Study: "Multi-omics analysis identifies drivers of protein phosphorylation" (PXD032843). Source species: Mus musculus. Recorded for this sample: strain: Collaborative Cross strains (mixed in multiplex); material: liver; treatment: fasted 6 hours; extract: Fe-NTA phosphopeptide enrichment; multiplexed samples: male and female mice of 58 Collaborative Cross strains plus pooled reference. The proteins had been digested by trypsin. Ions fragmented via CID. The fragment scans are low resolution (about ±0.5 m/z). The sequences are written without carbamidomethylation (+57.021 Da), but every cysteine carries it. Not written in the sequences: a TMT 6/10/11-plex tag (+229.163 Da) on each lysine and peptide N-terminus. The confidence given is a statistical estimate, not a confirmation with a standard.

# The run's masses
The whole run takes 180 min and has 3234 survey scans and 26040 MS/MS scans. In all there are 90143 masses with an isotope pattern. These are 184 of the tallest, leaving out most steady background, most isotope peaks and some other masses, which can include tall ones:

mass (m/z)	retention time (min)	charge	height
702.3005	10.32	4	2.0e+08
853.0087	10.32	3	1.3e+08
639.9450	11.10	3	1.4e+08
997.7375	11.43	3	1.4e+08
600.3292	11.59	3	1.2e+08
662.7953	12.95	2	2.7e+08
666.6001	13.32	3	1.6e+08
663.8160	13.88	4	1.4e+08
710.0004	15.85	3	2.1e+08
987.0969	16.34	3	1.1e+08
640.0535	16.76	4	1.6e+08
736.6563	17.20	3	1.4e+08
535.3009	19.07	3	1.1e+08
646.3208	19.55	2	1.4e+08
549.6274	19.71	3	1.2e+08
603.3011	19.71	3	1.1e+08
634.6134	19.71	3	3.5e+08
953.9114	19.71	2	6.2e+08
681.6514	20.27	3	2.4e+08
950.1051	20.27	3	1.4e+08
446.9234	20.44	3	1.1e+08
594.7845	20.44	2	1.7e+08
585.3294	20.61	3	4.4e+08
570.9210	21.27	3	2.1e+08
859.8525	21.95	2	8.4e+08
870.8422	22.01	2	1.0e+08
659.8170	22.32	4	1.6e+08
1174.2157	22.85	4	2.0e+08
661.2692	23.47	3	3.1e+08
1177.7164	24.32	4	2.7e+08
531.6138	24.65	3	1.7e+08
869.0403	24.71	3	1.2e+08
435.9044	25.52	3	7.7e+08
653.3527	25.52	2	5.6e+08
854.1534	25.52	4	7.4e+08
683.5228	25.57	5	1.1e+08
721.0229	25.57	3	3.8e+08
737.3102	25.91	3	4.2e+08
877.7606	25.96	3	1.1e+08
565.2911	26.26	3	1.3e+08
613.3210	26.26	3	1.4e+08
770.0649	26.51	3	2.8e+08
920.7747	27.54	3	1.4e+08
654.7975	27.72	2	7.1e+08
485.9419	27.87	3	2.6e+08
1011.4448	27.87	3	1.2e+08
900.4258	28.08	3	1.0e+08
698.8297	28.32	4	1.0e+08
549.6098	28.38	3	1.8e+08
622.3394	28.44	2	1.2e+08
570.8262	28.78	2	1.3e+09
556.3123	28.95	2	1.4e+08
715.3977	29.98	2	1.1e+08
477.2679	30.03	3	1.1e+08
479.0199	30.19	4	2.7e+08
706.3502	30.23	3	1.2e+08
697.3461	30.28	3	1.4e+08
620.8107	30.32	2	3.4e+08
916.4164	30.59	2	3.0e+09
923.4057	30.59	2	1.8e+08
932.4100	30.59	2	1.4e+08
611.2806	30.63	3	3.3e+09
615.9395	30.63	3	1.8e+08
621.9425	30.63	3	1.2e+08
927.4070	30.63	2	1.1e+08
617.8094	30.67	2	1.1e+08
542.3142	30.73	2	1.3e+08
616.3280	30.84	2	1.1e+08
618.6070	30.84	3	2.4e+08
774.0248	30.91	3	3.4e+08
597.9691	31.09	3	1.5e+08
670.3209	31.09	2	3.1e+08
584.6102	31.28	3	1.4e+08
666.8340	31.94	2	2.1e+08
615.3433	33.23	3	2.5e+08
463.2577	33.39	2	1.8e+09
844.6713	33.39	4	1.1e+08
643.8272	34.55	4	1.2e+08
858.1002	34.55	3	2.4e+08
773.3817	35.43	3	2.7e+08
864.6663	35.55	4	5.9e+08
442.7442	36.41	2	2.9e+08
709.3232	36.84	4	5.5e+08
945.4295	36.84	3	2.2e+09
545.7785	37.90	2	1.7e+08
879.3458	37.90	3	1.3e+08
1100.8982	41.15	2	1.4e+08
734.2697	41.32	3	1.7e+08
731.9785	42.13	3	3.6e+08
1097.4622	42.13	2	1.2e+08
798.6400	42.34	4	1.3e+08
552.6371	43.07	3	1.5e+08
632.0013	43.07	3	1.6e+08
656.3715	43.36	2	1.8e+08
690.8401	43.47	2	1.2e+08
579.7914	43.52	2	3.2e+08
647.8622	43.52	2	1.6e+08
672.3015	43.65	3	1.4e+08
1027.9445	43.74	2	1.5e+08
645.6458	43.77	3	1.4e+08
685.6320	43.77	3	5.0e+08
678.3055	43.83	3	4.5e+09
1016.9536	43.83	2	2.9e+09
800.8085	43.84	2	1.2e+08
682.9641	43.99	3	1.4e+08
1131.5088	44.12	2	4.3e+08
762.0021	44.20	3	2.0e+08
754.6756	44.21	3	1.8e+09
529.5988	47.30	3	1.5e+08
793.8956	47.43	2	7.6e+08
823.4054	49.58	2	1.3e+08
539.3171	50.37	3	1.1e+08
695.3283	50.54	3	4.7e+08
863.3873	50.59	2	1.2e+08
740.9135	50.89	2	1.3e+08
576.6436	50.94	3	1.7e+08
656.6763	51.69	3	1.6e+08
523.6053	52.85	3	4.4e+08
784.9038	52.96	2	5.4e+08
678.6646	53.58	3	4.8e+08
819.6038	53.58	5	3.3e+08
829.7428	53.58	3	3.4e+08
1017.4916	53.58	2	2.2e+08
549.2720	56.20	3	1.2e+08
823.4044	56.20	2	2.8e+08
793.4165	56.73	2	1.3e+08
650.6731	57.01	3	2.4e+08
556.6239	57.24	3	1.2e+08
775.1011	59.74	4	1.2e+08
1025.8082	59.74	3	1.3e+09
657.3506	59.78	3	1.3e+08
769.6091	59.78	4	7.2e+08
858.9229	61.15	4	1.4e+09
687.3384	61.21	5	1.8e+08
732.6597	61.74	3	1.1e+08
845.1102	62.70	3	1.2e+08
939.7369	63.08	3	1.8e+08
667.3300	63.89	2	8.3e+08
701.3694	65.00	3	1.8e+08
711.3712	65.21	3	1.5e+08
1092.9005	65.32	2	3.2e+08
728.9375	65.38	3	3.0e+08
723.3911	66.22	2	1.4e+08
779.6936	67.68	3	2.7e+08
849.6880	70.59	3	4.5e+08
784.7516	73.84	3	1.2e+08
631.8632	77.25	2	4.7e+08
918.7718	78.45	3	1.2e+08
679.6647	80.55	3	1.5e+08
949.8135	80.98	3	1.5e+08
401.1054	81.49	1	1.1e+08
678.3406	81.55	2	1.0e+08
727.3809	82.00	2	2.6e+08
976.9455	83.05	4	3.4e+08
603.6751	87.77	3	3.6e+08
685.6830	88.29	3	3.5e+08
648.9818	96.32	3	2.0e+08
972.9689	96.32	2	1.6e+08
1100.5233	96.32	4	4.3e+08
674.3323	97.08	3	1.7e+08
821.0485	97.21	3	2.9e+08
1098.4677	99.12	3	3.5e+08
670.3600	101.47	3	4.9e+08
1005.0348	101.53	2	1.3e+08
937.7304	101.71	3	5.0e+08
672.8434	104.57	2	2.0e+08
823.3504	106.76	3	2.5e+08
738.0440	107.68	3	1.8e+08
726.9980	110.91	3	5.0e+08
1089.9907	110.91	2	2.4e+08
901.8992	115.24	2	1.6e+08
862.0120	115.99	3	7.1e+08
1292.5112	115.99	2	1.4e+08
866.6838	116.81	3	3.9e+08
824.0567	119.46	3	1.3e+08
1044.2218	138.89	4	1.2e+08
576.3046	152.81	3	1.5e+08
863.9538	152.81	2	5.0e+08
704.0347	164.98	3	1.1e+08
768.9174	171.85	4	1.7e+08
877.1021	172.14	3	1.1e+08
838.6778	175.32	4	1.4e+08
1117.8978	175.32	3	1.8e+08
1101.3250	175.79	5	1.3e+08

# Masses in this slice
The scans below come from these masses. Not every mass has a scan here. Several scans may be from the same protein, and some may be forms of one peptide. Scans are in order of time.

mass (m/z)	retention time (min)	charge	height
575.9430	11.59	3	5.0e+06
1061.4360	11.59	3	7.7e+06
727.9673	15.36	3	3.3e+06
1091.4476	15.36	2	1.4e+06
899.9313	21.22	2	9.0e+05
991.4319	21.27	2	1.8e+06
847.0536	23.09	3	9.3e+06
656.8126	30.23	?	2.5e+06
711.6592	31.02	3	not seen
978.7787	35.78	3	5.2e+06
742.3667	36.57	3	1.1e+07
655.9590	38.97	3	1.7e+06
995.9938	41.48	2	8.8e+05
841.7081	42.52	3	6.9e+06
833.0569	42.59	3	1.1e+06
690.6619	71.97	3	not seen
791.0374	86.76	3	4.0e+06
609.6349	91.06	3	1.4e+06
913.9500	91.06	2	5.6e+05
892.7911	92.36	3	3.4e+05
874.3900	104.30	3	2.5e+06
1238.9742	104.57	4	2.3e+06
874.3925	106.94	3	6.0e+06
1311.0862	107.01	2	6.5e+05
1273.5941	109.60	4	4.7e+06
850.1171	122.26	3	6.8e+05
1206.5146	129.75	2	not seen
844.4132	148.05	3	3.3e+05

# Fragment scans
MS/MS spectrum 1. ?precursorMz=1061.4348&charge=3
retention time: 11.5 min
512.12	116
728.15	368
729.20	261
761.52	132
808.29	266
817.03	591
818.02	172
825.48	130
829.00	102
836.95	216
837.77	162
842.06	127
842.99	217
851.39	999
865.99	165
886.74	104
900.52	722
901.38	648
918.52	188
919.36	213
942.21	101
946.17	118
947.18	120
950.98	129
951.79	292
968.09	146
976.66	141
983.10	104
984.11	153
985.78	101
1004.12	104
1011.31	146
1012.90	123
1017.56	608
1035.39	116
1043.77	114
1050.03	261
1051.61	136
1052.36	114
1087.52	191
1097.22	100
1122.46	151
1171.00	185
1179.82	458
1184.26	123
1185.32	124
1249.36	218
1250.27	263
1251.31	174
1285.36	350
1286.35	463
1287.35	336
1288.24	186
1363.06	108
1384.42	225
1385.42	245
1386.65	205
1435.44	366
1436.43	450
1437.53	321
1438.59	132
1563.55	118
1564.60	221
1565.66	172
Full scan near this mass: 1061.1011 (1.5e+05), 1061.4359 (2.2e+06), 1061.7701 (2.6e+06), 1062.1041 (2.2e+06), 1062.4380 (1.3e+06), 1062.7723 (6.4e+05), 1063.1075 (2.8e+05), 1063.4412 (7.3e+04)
Sequences that fit:
1) DQSEQETSDADQHVTSNAS[Phospho]DSESSYR: tentative, 60%
2) DQSEQETSDADQHVTSNASDS[Phospho]ESSYR: speculative, 15%
3) DQSEQETSDADQHVTSNASDSES[Phospho]SYR: speculative, 5%
4) DQSEQETSDADQHVTS[Phospho]NASDSESSYR: speculative, 5%
From: Isoform 2 of Disks large homolog 1 (Dlg1, Q811D0-2) (or a close relative)
Labelled peaks (first sequence): {"y4": 512.12, "y6": 728.15, "b14^2+": 900.52, "b15^2+": 950.98, "b17^2+": 1051.61, "y10-98": 1097.22, "y11-98": 1184.26, "b9": 1249.36, "y12-98": 1285.36, "y13-98": 1384.42, "b11": 1435.44, "b12": 1563.55}

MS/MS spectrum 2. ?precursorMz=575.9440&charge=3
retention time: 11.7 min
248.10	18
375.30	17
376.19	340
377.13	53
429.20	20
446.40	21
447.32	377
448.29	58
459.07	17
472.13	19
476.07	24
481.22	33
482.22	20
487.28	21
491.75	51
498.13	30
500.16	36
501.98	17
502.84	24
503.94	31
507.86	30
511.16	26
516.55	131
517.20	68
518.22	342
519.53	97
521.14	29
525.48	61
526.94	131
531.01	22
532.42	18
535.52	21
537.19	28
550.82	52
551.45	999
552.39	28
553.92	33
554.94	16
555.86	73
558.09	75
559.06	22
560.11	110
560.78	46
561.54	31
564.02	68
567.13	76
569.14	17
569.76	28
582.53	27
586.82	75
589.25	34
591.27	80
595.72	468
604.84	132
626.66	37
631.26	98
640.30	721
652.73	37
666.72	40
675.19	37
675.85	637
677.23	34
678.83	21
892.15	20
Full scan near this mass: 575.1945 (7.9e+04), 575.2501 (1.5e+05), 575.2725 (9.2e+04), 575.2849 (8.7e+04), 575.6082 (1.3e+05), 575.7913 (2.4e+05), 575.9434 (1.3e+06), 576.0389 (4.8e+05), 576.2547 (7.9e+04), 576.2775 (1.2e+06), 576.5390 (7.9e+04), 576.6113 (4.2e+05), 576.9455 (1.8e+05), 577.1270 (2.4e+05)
Sequences that fit:
1) SM[Oxidation]S[Phospho]SSSSASAAAK: speculative, 20%
2) SM[Oxidation]SSS[Phospho]SSASAAAK: speculative, 15%
3) SM[Oxidation]SS[Phospho]SSSASAAAK: speculative, 15%
4) S[Phospho]M[Oxidation]SSSSSASAAAK: speculative, 15%
From: Hydroxyacyl-coenzyme A dehydrogenase, mitochondrial (Hadh, Q61425), if the peptide is right
Labelled peaks (first sequence): {"y1": 376.19, "y1 13C": 377.13, "y2": 447.32, "y2 13C": 448.29, "b8-18^2+": 516.55, "y3": 518.22, "b9-18^2+": 560.11, "y4": 589.25, "b11-98^2+": 591.27, "b10-18^2+": 595.72, "b10^2+": 604.84, "b3": 631.26, "b11^2+": 640.30, "b12^2+": 675.85}

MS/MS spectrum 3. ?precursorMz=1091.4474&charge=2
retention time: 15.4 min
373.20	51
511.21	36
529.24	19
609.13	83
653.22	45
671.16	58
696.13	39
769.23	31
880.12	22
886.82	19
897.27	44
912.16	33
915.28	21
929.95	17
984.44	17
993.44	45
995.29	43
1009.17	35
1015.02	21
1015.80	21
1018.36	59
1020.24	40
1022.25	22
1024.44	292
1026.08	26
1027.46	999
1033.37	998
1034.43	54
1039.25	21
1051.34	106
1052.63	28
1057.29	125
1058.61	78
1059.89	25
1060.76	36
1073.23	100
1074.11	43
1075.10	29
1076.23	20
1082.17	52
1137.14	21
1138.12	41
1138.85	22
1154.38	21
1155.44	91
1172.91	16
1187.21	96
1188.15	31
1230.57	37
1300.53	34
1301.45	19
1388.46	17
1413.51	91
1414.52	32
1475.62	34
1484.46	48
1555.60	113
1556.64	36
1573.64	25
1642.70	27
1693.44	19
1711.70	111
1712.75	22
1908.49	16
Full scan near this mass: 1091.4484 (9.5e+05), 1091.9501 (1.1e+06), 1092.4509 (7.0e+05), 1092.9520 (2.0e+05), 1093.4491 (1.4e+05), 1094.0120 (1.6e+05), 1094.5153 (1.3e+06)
Sequences that fit:
1) SYESSEDCPEAASS[Phospho]PTR: good, 95%
From: RNA demethylase ALKBH5 (Alkbh5, Q3TSG4)
Labelled peaks: {"y3": 373.20, "y5-98": 529.24, "b3": 609.13, "y7-98": 671.16, "b4": 696.13, "y7": 769.23, "y9-98": 897.27, "b6": 912.16, "y9": 995.29, "b7": 1027.46, "y10-98": 1057.29, "y10": 1155.44, "b8": 1187.21, "b8 13C": 1188.15, "y12-98": 1301.45, "y13-98": 1388.46, "b10": 1413.51, "b10 13C": 1414.52, "y14-98": 1475.62, "b11": 1484.46, "b12": 1555.60, "y14": 1573.64, "b13": 1642.70, "b14-98": 1711.70, "b14-98 13C": 1712.75}

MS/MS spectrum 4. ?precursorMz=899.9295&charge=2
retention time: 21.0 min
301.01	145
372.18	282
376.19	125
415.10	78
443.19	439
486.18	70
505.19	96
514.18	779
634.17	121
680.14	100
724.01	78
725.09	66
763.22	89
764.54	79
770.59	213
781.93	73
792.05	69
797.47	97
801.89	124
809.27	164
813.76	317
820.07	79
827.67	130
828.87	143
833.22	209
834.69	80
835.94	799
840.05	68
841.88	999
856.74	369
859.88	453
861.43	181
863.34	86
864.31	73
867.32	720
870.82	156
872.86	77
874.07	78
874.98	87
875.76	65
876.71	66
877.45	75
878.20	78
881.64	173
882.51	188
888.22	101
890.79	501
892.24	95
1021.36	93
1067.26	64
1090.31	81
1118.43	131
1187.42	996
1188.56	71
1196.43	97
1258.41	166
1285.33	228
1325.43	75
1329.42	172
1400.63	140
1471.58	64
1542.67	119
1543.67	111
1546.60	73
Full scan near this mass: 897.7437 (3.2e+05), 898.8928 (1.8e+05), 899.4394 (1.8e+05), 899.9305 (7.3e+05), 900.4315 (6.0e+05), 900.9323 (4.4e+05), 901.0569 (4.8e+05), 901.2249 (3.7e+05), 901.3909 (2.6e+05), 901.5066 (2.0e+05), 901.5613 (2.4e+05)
Sequences that fit:
1) AAAAPS[Phospho]EEEEEK: firm, 99%
From: Ras-responsive element-binding protein 1 (Rreb1, Q3UH06)
Labelled peaks: {"b1": 301.01, "b2": 372.18, "y1": 376.19, "a3": 415.10, "b3": 443.19, "a4": 486.18, "y2": 505.19, "b4": 514.18, "y3": 634.17, "b6-98": 680.14, "y4": 763.22, "b7-98": 809.27, "prec-18^2+": 890.79, "y5": 892.24, "y6": 1021.36, "b9-98": 1067.26, "y7-98": 1090.31, "y8-98": 1187.42, "y8-98 13C": 1188.56, "b10-98": 1196.43, "y9-98": 1258.41, "y8": 1285.33, "b11-98": 1325.43, "y10-98": 1329.42, "y11-98": 1400.63}

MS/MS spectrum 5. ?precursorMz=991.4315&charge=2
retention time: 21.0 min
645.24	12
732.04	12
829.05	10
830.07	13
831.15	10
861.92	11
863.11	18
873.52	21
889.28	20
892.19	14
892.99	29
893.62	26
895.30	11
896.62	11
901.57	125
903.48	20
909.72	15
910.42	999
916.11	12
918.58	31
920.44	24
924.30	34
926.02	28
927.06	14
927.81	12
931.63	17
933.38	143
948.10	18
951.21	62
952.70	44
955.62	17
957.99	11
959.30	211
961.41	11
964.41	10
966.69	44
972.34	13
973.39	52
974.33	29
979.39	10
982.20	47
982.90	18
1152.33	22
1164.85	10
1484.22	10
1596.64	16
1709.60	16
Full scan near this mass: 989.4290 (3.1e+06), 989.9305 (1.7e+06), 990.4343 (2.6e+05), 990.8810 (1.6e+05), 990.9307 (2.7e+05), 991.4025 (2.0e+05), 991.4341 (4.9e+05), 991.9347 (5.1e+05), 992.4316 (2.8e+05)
Sequences that fit:
1) EQMM[Oxidation]NSSVSSGS[Phospho]GSLR: speculative, 25%
2) EQMM[Oxidation]NSSVSSGSGS[Phospho]LR: speculative, 25%
3) EQM[Oxidation]MNSSVSSGSGS[Phospho]LR: speculative, 20%
4) EQMM[Oxidation]NSSVSS[Phospho]GSGSLR: speculative, 15%
From: Isoform 2 of Disks large homolog 1 (Dlg1, Q811D0-2) (or a close relative)
Labelled peaks (first sequence): {"y7-98": 645.24, "y10-98": 918.58, "b8": 1152.33, "b14-98": 1596.64}

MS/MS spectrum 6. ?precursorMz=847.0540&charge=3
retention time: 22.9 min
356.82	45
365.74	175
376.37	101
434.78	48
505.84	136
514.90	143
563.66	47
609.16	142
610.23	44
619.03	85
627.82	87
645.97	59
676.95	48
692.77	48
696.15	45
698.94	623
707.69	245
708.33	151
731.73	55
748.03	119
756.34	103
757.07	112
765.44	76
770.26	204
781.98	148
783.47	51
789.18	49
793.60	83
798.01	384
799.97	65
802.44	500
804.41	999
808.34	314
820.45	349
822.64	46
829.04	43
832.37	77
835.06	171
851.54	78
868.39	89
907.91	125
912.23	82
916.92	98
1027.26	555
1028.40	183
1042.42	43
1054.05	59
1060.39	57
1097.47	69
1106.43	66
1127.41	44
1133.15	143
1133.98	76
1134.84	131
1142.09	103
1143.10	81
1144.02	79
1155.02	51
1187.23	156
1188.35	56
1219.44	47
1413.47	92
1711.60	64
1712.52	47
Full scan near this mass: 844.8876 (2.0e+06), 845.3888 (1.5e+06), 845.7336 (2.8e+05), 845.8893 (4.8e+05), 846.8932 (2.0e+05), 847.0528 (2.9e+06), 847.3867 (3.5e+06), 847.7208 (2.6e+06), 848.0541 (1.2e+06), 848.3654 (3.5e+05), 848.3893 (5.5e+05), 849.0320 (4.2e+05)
Compared with scan 3, the neutral mass is about 357.26 Da heavier. Shared peaks include that scan's b3, b4, b6, b7, b8 and b10.
Sequences that fit:
1) SYESSEDCPEAASS[Phospho]PTRK: fair, 80%
2) SYESSEDCPEAAS[Phospho]SPTRK: speculative, 15%
From: RNA demethylase ALKBH5 (Alkbh5, Q3TSG4)
Labelled peaks (first sequence): {"y4^2+": 365.74, "y1": 376.37, "y8-98^2+": 514.90, "y8^2+": 563.66, "b3": 609.16, "b3 13C": 610.23, "y10-98^2+": 627.82, "y10^2+": 676.95, "b4": 696.15, "y11-98^2+ or b10^2+": 707.69, "y11-18^2+ or y11-17^2+": 748.03, "y11^2+": 757.07, "y12-98^2+": 765.44, "b5": 783.47, "b6": 912.23, "y15-98^2+": 916.92, "b7": 1027.26, "b8": 1187.23, "b8 13C": 1188.35, "b10": 1413.47, "b14-98": 1711.60, "b14-98 13C": 1712.52}

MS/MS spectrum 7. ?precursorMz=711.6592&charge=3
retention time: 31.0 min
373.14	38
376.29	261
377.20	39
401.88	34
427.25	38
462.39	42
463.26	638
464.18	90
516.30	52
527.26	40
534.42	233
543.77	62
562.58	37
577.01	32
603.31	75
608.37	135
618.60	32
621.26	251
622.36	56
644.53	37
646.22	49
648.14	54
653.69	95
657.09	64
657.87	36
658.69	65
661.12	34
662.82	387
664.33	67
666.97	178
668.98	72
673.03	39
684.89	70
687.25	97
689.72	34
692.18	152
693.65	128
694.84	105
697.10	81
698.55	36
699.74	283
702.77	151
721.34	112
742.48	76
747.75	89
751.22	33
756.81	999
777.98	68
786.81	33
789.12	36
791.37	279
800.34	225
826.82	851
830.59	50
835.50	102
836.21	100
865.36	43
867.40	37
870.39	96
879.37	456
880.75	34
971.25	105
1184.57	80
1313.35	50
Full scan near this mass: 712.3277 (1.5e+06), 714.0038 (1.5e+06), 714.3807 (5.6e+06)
Sequences that fit:
1) EADDES[Phospho]LDEQASASK: firm, 99%
From: Cdc42 effector protein 4 (Cdc42ep4, Q9JM96)
Labelled peaks: {"y1": 376.29, "y1 13C": 377.20, "y2": 463.26, "y2 13C": 464.18, "y3-18": 516.30, "b3-18": 527.26, "y3": 534.42, "b8-98^2+": 543.77, "y4-18": 603.31, "b9-98^2+": 608.37, "y4": 621.26, "y4 13C": 622.36, "y10^2+": 673.03, "y5": 692.18, "b10^2+": 721.34, "b11-18^2+": 747.75, "b12-98^2+": 751.22, "b11^2+": 756.81, "b13-98^2+": 786.81, "b12-18^2+": 791.37, "b12^2+": 800.34, "b13-18^2+": 826.82, "b14-98^2+": 830.59, "b13^2+": 836.21, "b14-18^2+": 870.39, "b14^2+": 879.37, "b8": 1184.57, "b9": 1313.35}

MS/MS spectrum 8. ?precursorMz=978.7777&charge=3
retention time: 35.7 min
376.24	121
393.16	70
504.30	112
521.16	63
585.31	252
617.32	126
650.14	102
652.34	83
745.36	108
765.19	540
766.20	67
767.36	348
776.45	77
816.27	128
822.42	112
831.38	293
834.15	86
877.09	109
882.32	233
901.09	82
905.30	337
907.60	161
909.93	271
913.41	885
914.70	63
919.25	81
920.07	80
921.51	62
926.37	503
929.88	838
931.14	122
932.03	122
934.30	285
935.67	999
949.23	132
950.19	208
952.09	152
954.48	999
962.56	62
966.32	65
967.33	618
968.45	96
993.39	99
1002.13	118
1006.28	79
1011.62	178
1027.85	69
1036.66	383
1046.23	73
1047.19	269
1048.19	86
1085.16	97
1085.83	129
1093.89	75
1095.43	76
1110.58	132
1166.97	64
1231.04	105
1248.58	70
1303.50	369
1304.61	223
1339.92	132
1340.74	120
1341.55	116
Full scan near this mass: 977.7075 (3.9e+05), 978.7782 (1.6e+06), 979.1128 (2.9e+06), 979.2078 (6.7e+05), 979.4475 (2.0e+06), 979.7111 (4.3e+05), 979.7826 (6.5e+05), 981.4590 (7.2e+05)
Sequences that fit:
1) YQEDSDPERS[Phospho]DYEEHQLQK: tentative, 55%
2) YQEDS[Phospho]DPERSDYEEHQLQK: tentative, 45%
From: RNA demethylase ALKBH5 (Alkbh5, Q3TSG4)
Labelled peaks (first sequence): {"y1": 376.24, "b1": 393.16, "y2": 504.30, "b2": 521.16, "y3": 617.32, "b3": 650.14, "y8^2+": 652.34, "y4": 745.36, "b4": 765.19, "b4 13C": 766.20, "b11-98^2+": 767.36, "b11^2+": 816.27, "y11-98^2+": 822.42, "b5-18": 834.15, "y5": 882.32, "b13-98^2+": 913.41, "y12^2+ or y13-98^2+": 935.67, "b6-18": 949.23, "b6-17": 950.19, "b13^2+": 962.56, "b6": 967.33, "b6 13C": 968.45, "y6-18 or y14-98^2+": 993.39, "y6": 1011.62, "y15-98^2+": 1036.66, "y15^2+": 1085.83, "y16-98^2+": 1093.89, "b15^2+": 1095.43, "b16-98^2+": 1110.58, "b17-98^2+": 1166.97, "b18-98^2+": 1231.04, "y8": 1303.50, "y8 13C": 1304.61}

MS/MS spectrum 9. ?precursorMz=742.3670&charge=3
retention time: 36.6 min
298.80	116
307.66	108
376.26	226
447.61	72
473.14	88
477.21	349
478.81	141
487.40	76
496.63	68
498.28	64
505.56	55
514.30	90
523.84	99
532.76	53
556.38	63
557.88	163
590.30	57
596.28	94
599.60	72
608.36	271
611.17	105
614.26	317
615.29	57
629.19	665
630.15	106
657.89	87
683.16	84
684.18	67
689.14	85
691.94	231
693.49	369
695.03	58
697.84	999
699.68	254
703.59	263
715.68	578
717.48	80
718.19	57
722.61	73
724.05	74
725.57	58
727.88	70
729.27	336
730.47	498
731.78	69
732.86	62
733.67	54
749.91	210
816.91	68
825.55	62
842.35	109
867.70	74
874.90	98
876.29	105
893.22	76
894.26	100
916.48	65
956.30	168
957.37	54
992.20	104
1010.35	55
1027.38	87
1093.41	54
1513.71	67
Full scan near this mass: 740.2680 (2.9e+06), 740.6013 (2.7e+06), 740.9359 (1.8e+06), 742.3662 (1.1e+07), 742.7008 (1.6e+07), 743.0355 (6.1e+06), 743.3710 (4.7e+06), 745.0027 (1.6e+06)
Sequences that fit:
1) ENSS[Phospho]PSVTSANLDHTK: fair, 75%
2) ENS[Phospho]SPSVTSANLDHTK: speculative, 20%
From: Cyclin-K (Ccnk, O88874)
Labelled peaks (first sequence): {"y3^2+": 307.66, "y1": 376.26, "b2": 473.14, "y2": 477.21, "y6^2+": 478.81, "y7^2+": 514.30, "b8^2+": 556.38, "y8^2+": 557.88, "y3-18": 596.28, "y9^2+": 608.36, "y3": 614.26, "y3 13C": 615.29, "b4-98": 629.19, "b4-98 13C": 630.15, "y10^2+": 657.89, "b11-18^2+": 683.16, "b12-98^2+": 699.68, "y4": 729.27, "y12^2+": 749.91, "y5": 842.35, "b14^2+": 874.90, "b15-98^2+": 876.29, "b6-18": 893.22, "b6-17": 894.26, "b15-18^2+": 916.48, "y6": 956.30, "y6 13C": 957.37, "b7": 1010.35, "y7": 1027.38, "b8-18": 1093.41, "b13-98": 1513.71}

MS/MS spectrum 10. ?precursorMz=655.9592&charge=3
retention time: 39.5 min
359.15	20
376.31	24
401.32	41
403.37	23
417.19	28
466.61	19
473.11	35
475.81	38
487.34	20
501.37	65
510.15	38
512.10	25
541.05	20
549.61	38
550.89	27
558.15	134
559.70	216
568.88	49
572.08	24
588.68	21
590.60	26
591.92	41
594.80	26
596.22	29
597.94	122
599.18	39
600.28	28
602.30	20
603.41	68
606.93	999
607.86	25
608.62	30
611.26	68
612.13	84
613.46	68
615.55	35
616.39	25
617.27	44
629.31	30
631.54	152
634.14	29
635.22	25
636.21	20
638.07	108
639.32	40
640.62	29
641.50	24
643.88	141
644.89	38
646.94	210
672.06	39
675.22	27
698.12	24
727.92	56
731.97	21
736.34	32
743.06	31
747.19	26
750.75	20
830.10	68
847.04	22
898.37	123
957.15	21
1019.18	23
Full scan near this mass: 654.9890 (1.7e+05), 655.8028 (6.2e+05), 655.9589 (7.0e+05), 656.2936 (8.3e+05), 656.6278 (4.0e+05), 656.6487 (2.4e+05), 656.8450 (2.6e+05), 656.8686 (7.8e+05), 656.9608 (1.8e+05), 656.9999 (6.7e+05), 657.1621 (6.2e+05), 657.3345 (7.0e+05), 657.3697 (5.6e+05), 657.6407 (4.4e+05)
Sequences that fit:
1) EQMMNSSVSSGSGS[Phospho]LR: fair, 80%
2) EQMMNSSVSSGS[Phospho]GSLR: speculative, 10%
From: Isoform 2 of Disks large homolog 1 (Dlg1, Q811D0-2) (or a close relative)
Labelled peaks (first sequence): {"b1": 359.15, "b2": 487.34, "y5-98": 501.37, "y6-98": 558.15, "b8-18^2+": 559.70, "b9^2+": 612.13, "b10-18^2+": 646.94}

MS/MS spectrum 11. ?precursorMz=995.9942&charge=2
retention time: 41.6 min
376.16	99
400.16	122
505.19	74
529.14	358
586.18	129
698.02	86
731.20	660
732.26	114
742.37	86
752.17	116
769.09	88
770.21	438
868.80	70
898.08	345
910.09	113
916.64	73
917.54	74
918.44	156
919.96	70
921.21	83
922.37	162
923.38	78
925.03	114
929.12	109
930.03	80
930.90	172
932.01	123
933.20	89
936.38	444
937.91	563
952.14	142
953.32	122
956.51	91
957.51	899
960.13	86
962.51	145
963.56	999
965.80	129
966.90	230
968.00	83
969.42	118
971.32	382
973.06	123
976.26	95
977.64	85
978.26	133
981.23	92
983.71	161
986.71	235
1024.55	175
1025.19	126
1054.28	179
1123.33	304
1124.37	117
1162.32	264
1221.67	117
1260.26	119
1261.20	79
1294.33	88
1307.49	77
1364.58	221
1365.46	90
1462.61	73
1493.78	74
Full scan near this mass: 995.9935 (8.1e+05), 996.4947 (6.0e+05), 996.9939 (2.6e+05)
Sequences that fit:
1) AVEGPSPS[Phospho]PEPEEK: firm, 98%
From: Ras-responsive element-binding protein 1 (Rreb1, Q3UH06)
Labelled peaks: {"y1": 376.16, "b2": 400.16, "y2": 505.19, "b3": 529.14, "b4": 586.18, "y4": 731.20, "y4 13C": 732.26, "a6": 742.37, "b6-18": 752.17, "b6": 770.21, "b8-98": 936.38, "y6": 957.51, "prec-18^2+": 986.71, "y8-98": 1123.33, "b10-98": 1162.32, "b10": 1260.26, "b10 13C": 1261.20, "y10-98": 1307.49, "y11-98": 1364.58, "y11-98 13C": 1365.46, "y11": 1462.61, "y12-98": 1493.78}

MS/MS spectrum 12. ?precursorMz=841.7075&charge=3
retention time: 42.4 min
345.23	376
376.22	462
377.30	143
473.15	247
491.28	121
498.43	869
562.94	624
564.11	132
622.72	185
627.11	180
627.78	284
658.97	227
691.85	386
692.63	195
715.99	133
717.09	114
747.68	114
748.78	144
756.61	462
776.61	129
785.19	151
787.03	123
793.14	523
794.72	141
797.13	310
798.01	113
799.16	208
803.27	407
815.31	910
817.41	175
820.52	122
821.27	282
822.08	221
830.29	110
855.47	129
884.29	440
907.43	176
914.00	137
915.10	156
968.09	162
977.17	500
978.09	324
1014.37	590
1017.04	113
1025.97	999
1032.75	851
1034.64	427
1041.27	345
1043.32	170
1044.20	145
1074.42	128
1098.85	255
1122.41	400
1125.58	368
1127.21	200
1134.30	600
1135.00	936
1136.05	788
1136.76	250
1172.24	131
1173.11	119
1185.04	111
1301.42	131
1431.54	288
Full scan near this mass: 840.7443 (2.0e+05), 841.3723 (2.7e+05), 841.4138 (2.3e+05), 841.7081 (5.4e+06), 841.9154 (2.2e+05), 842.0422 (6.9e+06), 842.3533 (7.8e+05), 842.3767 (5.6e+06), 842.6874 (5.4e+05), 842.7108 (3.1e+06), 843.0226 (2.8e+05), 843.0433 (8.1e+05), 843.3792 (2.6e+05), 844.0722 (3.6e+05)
Sequences that fit:
1) DQWGS[Phospho]EEEEEAGGYRDK: firm, 99%
From: Cdc42 effector protein 4 (Cdc42ep4, Q9JM96)
Labelled peaks: {"b1": 345.23, "y1": 376.22, "y1 13C": 377.30, "b2 or y2-18": 473.15, "y2": 491.28, "y7^2+": 498.43, "y8^2+": 562.94, "y9^2+": 627.78, "y10^2+": 691.85, "b10-98^2+": 715.99, "y11^2+": 756.61, "y12^2+": 821.27, "y13-98^2+ or a5": 855.47, "y6-17": 907.43, "b15-98^2+": 968.09, "y15-98^2+": 977.17, "b15^2+ or y15-18^2+": 1017.04, "y15^2+": 1025.97, "y16-98^2+": 1041.27, "b7-98": 1043.32, "b16^2+": 1074.42}

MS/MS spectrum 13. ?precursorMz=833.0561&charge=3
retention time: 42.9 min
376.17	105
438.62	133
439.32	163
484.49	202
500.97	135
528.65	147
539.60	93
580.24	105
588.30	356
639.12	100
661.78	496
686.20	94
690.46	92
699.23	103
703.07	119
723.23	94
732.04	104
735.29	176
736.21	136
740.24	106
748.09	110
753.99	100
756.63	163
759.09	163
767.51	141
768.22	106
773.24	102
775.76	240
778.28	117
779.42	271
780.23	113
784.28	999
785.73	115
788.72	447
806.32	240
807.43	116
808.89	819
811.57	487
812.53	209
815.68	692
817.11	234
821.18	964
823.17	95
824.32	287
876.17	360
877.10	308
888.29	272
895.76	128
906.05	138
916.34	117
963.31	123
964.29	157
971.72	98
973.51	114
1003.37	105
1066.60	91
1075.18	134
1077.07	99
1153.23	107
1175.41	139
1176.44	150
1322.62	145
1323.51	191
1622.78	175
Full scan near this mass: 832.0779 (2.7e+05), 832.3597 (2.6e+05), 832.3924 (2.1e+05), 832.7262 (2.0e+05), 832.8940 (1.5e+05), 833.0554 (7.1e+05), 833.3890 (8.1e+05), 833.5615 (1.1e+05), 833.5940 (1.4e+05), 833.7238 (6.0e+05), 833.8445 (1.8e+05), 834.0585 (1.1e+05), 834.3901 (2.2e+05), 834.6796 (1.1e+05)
Sequences that fit:
1) ALEAGGSTSAM[Oxidation]TPDSPPT[Phospho]PTQR: fair, 80%
2) ALEAGGSTSAM[Oxidation]TPDSPPTPT[Phospho]QR: speculative, 5%
From: Interferon gamma receptor 1 (Ifngr1, P15261)
Labelled peaks (first sequence): {"y10^2+": 588.30, "y11^2+": 639.12, "b12^2+": 661.78, "y13^2+": 748.09, "b14-18^2+": 759.09, "b14^2+": 768.22, "y6": 779.42, "y6 13C": 780.23, "b15^2+": 811.57, "b7": 815.68, "y7": 876.17, "y8": 963.31, "b21-18^2+": 1153.23, "y10": 1175.41, "b12": 1322.62}

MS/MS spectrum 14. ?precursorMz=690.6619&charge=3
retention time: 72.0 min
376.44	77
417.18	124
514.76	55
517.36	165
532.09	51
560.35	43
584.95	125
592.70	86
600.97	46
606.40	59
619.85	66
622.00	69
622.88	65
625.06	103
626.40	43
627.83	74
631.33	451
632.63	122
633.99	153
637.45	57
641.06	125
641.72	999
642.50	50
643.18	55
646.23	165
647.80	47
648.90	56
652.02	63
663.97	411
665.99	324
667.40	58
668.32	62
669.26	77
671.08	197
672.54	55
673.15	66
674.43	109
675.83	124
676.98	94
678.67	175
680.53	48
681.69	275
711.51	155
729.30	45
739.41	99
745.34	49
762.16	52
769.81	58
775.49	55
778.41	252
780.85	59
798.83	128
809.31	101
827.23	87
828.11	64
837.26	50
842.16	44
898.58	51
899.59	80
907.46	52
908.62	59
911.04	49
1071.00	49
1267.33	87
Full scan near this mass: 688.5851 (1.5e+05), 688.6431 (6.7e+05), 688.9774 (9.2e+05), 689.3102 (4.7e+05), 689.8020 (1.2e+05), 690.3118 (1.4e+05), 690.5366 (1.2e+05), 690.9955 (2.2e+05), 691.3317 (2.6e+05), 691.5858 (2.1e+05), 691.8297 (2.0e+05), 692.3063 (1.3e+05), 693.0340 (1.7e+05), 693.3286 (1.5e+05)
Sequences that fit:
1) S[Phospho]LALDIDRDTEDQNR: firm, 99%
From: BET1-like protein (Bet1l, O35153)
Labelled peaks: {"y3": 417.18, "y8^2+": 517.36, "y10^2+": 631.33, "b5-98": 711.51, "b11^2+": 769.81, "b12-98^2+": 778.41, "y13^2+": 780.85, "b5": 809.31, "b12^2+": 827.23, "b14-98^2+": 899.59}

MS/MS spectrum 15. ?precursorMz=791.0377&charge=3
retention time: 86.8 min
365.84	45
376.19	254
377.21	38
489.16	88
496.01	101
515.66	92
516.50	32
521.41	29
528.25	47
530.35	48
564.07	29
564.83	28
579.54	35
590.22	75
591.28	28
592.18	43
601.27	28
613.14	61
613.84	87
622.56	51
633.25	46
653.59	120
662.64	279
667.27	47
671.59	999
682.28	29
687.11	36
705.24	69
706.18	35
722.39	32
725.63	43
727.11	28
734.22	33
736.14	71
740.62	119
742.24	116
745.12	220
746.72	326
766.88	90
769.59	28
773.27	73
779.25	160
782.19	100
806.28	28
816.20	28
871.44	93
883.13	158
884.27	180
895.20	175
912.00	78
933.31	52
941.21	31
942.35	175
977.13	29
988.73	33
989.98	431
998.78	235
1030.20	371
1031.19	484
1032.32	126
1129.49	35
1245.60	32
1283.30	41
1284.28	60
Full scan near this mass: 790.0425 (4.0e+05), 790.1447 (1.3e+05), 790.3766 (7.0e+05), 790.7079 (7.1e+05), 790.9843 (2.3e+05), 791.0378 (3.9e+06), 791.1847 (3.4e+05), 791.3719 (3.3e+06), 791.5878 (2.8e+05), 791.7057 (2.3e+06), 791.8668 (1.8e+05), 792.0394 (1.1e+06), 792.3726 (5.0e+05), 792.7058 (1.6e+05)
Sequences that fit:
1) SCDYQFPSS[Phospho]PSTDTLK: good, 90%
2) SCDYQFPSSPS[Phospho]TDTLK: speculative, 5%
From: Isoform 2 of Protein TASOR (Tasor, Q69ZR9-2)
Labelled peaks (first sequence): {"y1": 376.19, "y1 13C": 377.21, "y2": 489.16, "b6^2+": 515.66, "y8-98^2+": 530.35, "y3": 590.22, "y3 13C": 591.28, "b3": 592.18, "y9-18^2+": 613.84, "y10-17^2+ or y10-18^2+": 662.64, "y10^2+": 671.59, "y4": 705.24, "y4 13C": 706.18, "b11-98^2+": 734.22, "y11^2+": 745.12, "y5": 806.28, "b5": 883.13, "b14^2+": 942.35, "b15^2+": 998.78, "b6": 1030.20, "b9-98": 1283.30}

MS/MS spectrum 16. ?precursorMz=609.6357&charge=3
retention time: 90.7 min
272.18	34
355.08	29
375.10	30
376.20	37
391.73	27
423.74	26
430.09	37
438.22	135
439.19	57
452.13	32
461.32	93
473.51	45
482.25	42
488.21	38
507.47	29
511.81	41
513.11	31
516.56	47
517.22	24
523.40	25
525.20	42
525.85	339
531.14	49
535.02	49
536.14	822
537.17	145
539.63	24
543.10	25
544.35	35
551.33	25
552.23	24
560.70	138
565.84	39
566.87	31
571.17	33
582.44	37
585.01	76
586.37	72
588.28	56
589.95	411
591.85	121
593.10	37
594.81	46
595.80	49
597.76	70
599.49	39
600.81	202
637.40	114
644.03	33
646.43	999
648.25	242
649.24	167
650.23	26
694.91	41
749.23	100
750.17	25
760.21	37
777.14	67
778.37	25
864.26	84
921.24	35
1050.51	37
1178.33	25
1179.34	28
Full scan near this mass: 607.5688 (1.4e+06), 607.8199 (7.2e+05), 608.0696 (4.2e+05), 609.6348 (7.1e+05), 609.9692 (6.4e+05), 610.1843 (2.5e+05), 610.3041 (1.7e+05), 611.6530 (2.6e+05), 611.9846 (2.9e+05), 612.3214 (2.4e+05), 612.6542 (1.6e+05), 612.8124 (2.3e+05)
Sequences that fit:
1) ASFITDGEQLPS[Phospho]PR: firm, 99%
From: Alpha-methylacyl-CoA racemase (Amacr, O09174)
Labelled peaks: {"y4-98": 438.22, "b7^2+": 461.32, "y8^2+": 482.25, "b8^2+": 525.85, "b3": 535.02, "y4": 536.14, "y4 13C": 537.17, "y9^2+": 539.63, "b9^2+ or y10^2+": 589.95, "y11-98^2+": 597.76, "b10-18^2+": 637.40, "b10^2+": 646.43, "b4": 648.25, "b5": 749.23, "b5 13C": 750.17, "y6-17": 760.21, "y6": 777.14, "b6": 864.26, "b7": 921.24, "b8": 1050.51, "b9": 1178.33, "y10": 1179.34}

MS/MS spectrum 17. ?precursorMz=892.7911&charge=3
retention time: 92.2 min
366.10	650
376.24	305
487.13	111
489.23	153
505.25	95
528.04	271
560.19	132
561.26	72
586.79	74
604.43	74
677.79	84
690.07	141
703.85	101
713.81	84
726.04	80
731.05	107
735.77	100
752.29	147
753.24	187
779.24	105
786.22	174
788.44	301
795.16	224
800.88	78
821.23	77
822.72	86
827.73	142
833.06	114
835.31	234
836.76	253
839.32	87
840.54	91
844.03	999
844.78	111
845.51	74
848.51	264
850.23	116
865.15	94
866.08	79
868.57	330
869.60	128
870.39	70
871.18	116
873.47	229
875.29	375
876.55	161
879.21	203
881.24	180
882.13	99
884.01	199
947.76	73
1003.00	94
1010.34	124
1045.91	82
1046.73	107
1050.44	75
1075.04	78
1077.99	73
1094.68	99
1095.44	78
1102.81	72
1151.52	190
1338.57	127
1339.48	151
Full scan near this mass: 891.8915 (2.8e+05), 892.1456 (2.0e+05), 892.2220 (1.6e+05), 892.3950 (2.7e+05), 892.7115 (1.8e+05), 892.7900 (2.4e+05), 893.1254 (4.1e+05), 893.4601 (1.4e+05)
Sequences that fit:
1) EQPPAEGASEIS[Phospho]PASQDLAIK: tentative, 55%
2) EQPPAEGAS[Phospho]EISPASQDLAIK: speculative, 35%
From: Ras-responsive element-binding protein 1 (Rreb1, Q3UH06)
Labelled peaks (first sequence): {"y1": 376.24, "b2": 487.13, "y2": 489.23, "y3": 560.19, "b10-18^2+": 604.43, "b5": 752.29, "b12^2+ or b13-98^2+": 753.24, "y5": 788.44, "y14-98^2+": 821.23, "b6 or b15^2+": 881.24, "y19-98^2+ or y18^2+": 1046.73, "b19^2+": 1094.68, "y10 or b11": 1338.57}

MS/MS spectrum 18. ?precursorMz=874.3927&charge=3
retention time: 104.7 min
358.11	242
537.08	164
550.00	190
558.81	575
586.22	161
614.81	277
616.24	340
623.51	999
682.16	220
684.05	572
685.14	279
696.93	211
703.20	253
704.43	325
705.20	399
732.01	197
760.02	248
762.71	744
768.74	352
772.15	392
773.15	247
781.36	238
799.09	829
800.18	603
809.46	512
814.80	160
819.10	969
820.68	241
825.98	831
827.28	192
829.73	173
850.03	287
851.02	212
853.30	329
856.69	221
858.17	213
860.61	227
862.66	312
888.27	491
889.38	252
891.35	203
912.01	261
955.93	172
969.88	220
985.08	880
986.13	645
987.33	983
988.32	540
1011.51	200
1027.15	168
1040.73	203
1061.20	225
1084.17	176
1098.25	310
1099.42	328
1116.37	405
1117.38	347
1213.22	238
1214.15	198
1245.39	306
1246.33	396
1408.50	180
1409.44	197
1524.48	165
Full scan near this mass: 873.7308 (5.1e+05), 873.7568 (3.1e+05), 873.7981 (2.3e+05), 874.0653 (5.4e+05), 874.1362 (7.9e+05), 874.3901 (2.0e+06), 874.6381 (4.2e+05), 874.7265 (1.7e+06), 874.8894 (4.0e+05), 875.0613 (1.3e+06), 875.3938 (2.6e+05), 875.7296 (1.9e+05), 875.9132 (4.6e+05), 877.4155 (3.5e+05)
Sequences that fit:
1) VWTSGQVEEYDLDADDINS[Phospho]R: firm, 99%
From: Aquaporin-1 (Aqp1, Q02013)
Labelled peaks: {"b3": 616.24, "y5": 684.05, "y5 13C": 685.14, "b4": 703.20, "b10^2+": 705.20, "b11^2+": 762.71, "y13-98^2+": 768.74, "y7-98": 772.15, "y7-98 13C": 773.15, "y6": 799.09, "b12^2+": 819.10, "y14-18^2+": 858.17, "b6": 888.27, "b6 13C": 889.38, "b14^2+": 912.01, "y8": 985.08, "y8 13C": 986.13, "b7": 987.33, "b7 13C": 988.32, "b16^2+": 1027.15, "y9": 1098.25, "b8-17": 1099.42, "b8": 1116.37, "b8 13C": 1117.38, "y10": 1213.22, "y10 13C": 1214.15, "b9": 1245.39, "b10": 1408.50, "b10 13C": 1409.44}

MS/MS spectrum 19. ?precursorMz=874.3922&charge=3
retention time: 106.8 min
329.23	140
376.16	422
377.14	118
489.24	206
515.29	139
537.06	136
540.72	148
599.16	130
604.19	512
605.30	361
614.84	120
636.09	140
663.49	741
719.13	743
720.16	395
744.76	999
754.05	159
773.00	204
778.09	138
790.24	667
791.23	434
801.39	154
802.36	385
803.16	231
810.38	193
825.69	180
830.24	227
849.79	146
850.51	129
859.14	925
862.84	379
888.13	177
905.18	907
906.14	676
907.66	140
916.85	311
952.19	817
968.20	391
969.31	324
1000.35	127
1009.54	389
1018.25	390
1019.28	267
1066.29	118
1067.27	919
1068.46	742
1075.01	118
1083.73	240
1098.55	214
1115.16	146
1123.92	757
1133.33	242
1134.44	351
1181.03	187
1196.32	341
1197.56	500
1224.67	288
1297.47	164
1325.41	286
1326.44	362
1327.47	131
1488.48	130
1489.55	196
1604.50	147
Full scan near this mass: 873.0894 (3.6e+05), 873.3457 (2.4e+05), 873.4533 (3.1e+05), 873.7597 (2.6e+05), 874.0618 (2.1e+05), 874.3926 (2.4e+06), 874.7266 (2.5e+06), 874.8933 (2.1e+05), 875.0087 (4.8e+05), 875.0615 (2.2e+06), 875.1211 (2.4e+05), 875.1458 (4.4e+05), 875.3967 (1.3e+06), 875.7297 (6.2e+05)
Sequences that fit:
1) VWTS[Phospho]GQVEEYDLDADDINSR: fair, 70%
2) VWT[Phospho]SGQVEEYDLDADDINSR: speculative, 30%
From: Aquaporin-1 (Aqp1, Q02013)
Labelled peaks (first sequence): {"y3": 376.16, "y3 13C": 377.14, "y5": 604.19, "y6": 719.13, "y6 13C": 720.16, "b10^2+": 744.76, "y13^2+": 778.09, "y7": 790.24, "y7 13C": 791.23, "b11^2+": 802.36, "b12-18^2+": 849.79, "b12^2+": 859.14, "y8-17": 888.13, "y8": 905.18, "y8 13C": 906.14, "b13-18^2+ or b13-17^2+": 907.66, "b13^2+": 916.85, "b14^2+": 952.19, "b6": 968.20, "b15-18^2+ or y9-18": 1000.35, "b15^2+": 1009.54, "y9": 1018.25, "y9 13C": 1019.28, "b7": 1067.27, "b7 13C": 1068.46, "b17^2+": 1123.92, "y10": 1133.33, "b8": 1196.32, "b9": 1325.41, "b10": 1488.48}

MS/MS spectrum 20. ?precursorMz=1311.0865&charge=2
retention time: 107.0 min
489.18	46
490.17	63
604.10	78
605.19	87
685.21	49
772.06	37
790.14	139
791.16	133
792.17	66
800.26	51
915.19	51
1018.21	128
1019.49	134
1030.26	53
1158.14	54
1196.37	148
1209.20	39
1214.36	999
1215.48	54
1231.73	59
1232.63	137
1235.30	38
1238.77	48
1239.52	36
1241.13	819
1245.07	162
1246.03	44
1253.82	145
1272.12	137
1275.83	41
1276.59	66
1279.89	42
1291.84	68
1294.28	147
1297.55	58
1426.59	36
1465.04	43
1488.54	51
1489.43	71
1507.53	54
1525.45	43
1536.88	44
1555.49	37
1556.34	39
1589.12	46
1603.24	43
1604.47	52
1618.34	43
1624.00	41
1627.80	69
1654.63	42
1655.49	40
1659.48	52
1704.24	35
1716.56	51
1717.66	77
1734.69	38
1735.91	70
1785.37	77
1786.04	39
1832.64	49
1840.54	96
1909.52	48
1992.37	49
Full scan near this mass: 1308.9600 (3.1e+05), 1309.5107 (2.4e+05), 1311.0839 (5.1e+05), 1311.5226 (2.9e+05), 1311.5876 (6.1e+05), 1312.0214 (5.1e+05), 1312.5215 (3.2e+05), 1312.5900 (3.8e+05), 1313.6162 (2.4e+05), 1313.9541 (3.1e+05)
Sequences that fit:
1) VWTS[Phospho]GQVEEYDLDADDINSR: tentative, 60%
2) VWT[Phospho]SGQVEEYDLDADDINSR: speculative, 25%
From: Aquaporin-1 (Aqp1, Q02013)
Labelled peaks (first sequence): {"y4": 489.18, "y5": 604.10, "b4-98": 685.21, "y7-18": 772.06, "y7": 790.14, "y9": 1018.21, "b8": 1196.37, "a9": 1297.55, "b10": 1488.54, "b12": 1716.56}

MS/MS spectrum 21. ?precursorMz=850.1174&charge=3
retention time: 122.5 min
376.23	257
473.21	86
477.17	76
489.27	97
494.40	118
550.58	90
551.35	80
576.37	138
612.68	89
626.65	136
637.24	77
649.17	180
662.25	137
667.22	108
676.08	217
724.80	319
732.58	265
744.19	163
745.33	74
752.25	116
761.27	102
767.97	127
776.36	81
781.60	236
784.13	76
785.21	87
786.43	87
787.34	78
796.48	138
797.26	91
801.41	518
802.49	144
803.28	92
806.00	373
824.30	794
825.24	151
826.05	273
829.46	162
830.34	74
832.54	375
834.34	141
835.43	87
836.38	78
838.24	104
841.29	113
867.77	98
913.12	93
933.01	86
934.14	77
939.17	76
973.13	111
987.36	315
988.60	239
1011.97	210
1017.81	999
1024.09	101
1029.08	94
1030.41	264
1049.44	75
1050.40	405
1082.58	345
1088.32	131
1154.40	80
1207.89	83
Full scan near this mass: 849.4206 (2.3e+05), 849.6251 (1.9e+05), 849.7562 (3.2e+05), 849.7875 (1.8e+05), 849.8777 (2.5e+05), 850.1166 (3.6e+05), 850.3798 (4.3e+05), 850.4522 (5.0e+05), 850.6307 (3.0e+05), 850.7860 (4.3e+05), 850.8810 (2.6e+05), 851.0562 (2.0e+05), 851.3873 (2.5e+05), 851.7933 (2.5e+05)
Sequences that fit:
1) ALPTATEDGS[Phospho]PVLGEGPASLK: fair, 65%
2) ALPTAT[Phospho]EDGSPVLGEGPASLK: speculative, 20%
3) ALPT[Phospho]ATEDGSPVLGEGPASLK: speculative, 10%
From: Adhesion G protein-coupled receptor A2 (Adgra2, Q91ZV8)
Labelled peaks (first sequence): {"y1": 376.23, "y2": 489.27, "y8^2+": 494.40, "y3": 576.37, "b10^2+ or b11-98^2+": 626.65, "y11^2+": 649.17, "b12-98^2+": 676.08, "b12^2+": 724.80, "y12^2+ or b13-98^2+": 732.58, "y13^2+ or b14-98^2+": 761.27, "b13^2+": 781.60, "y6": 801.41, "y6 13C": 802.49, "y8": 987.36, "b19^2+": 1030.41, "y9-18": 1082.58, "b10-98": 1154.40}

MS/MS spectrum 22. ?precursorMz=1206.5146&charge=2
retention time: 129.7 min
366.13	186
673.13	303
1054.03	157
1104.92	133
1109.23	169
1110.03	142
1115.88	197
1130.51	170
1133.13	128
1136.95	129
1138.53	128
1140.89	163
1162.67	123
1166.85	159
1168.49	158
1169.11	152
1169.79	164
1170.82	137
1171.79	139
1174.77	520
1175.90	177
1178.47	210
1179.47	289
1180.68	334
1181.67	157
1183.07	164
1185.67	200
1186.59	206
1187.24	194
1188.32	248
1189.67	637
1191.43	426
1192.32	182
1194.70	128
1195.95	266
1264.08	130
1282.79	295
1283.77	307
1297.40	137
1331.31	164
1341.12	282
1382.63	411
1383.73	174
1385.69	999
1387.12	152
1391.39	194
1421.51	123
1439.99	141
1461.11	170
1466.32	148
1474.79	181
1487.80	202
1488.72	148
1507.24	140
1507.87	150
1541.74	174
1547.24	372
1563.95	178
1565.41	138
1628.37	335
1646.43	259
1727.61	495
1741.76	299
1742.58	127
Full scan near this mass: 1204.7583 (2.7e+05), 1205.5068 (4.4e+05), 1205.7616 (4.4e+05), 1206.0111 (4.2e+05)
Sequences that fit: unknown

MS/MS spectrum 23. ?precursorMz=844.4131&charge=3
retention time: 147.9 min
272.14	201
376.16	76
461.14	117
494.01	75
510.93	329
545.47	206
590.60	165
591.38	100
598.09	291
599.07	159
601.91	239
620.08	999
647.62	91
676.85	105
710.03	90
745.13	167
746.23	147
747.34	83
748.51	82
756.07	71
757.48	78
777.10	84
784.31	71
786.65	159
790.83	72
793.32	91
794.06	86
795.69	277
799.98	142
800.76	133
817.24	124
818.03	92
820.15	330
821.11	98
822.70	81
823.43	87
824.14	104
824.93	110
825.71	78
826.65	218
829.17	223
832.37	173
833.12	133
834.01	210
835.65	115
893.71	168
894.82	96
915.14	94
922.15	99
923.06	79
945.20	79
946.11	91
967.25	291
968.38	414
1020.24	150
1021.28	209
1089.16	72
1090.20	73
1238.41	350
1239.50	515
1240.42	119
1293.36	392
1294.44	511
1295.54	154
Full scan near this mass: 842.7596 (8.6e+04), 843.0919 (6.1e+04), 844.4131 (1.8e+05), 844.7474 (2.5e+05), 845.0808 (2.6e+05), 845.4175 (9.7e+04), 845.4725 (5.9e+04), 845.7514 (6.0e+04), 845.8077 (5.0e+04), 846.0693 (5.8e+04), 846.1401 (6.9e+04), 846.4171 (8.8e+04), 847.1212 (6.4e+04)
Sequences that fit:
1) S[Phospho]PGEQLVCLPPVEAFPNDPR: firm, 98%
From: Isoform 2 of Protein TASOR (Tasor, Q69ZR9-2)
Labelled peaks: {"y2": 272.14, "b2": 494.01, "b7^2+": 510.93, "y5": 598.09, "y11^2+": 620.08, "y6": 745.13, "y13^2+": 756.07, "b12^2+": 794.06, "b14^2+": 893.71, "y8": 945.20, "b15^2+ or b16-98^2+": 967.25, "b7": 1020.24, "y11": 1238.41, "b9": 1293.36}

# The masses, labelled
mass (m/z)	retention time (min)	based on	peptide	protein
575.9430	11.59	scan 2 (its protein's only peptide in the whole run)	SM[Oxidation]S[Phospho]SSSSASAAAK (only a guess)	Hadh, if the peptide is right (rests on one peptide)
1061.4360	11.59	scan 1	DQSEQETSDADQHVTSNAS[Phospho]DSESSYR (site uncertain)	Dlg1 (or a close relative)
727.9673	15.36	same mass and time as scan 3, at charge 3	SYESSEDCPEAASS[Phospho]PTR	Alkbh5
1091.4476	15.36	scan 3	SYESSEDCPEAASS[Phospho]PTR	Alkbh5
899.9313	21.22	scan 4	AAAAPS[Phospho]EEEEEK	Rreb1
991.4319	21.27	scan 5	EQMM[Oxidation]NSSVSSGS[Phospho]GSLR (site uncertain)	Dlg1 (or a close relative)
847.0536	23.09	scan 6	SYESSEDCPEAASS[Phospho]PTRK (site uncertain)	Alkbh5
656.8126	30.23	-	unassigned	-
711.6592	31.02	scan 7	EADDES[Phospho]LDEQASASK	Cdc42ep4
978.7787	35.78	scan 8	YQEDSDPERS[Phospho]DYEEHQLQK (site uncertain)	Alkbh5
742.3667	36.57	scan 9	ENSS[Phospho]PSVTSANLDHTK (site uncertain)	Ccnk
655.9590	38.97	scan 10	EQMMNSSVSSGSGS[Phospho]LR (site uncertain)	Dlg1 (or a close relative)
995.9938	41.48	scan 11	AVEGPSPS[Phospho]PEPEEK	Rreb1
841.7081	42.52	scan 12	DQWGS[Phospho]EEEEEAGGYRDK	Cdc42ep4
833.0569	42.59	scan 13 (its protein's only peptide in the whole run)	ALEAGGSTSAM[Oxidation]TPDSPPT[Phospho]PTQR (site uncertain)	Ifngr1 (rests on one peptide)
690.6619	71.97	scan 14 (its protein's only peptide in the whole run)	S[Phospho]LALDIDRDTEDQNR	Bet1l (rests on one peptide)
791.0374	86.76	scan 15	SCDYQFPSS[Phospho]PSTDTLK (site uncertain)	Tasor
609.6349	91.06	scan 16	ASFITDGEQLPS[Phospho]PR	Amacr
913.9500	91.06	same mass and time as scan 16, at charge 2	ASFITDGEQLPS[Phospho]PR	Amacr
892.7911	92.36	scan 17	EQPPAEGASEIS[Phospho]PASQDLAIK (site uncertain)	Rreb1
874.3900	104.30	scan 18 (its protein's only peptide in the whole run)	VWTSGQVEEYDLDADDINS[Phospho]R	Aqp1 (rests on one peptide)
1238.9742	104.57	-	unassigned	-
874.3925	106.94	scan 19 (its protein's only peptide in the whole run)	VWTS[Phospho]GQVEEYDLDADDINSR (site uncertain)	Aqp1 (rests on one peptide)
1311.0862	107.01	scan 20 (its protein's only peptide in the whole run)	VWTS[Phospho]GQVEEYDLDADDINSR (site uncertain)	Aqp1 (rests on one peptide)
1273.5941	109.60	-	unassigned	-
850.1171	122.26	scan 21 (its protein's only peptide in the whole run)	ALPTATEDGS[Phospho]PVLGEGPASLK (site uncertain)	Adgra2 (rests on one peptide)
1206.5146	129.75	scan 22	unassigned	-
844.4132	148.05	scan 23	S[Phospho]PGEQLVCLPPVEAFPNDPR	Tasor

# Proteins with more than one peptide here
- Scans 1, 5 and 10: 2 peptides of Isoform 2 of Disks large homolog 1 (Dlg1, Q811D0-2). These scans cover residues 529-544 and 658-683 of its 893 residues. Each could also come from a close relative.
- Scans 3, 6 and 8: 3 peptides of RNA demethylase ALKBH5 (Alkbh5, Q3TSG4). These scans cover residues 61-79 and 372-389 of its 395 residues.
- Scans 4, 11 and 17: 3 peptides of Ras-responsive element-binding protein 1 (Rreb1, Q3UH06). These scans cover residues 1298-1318, 1322-1333 and 1445-1458 of its 1700 residues.
- Scans 7 and 12: 2 peptides of Cdc42 effector protein 4 (Cdc42ep4, Q9JM96). These scans cover residues 59-73 and 219-235 of its 349 residues.
- Scans 15 and 23: 2 peptides of Isoform 2 of Protein TASOR (Tasor, Q69ZR9-2). These scans cover residues 928-947 and 954-969 of its 1498 residues.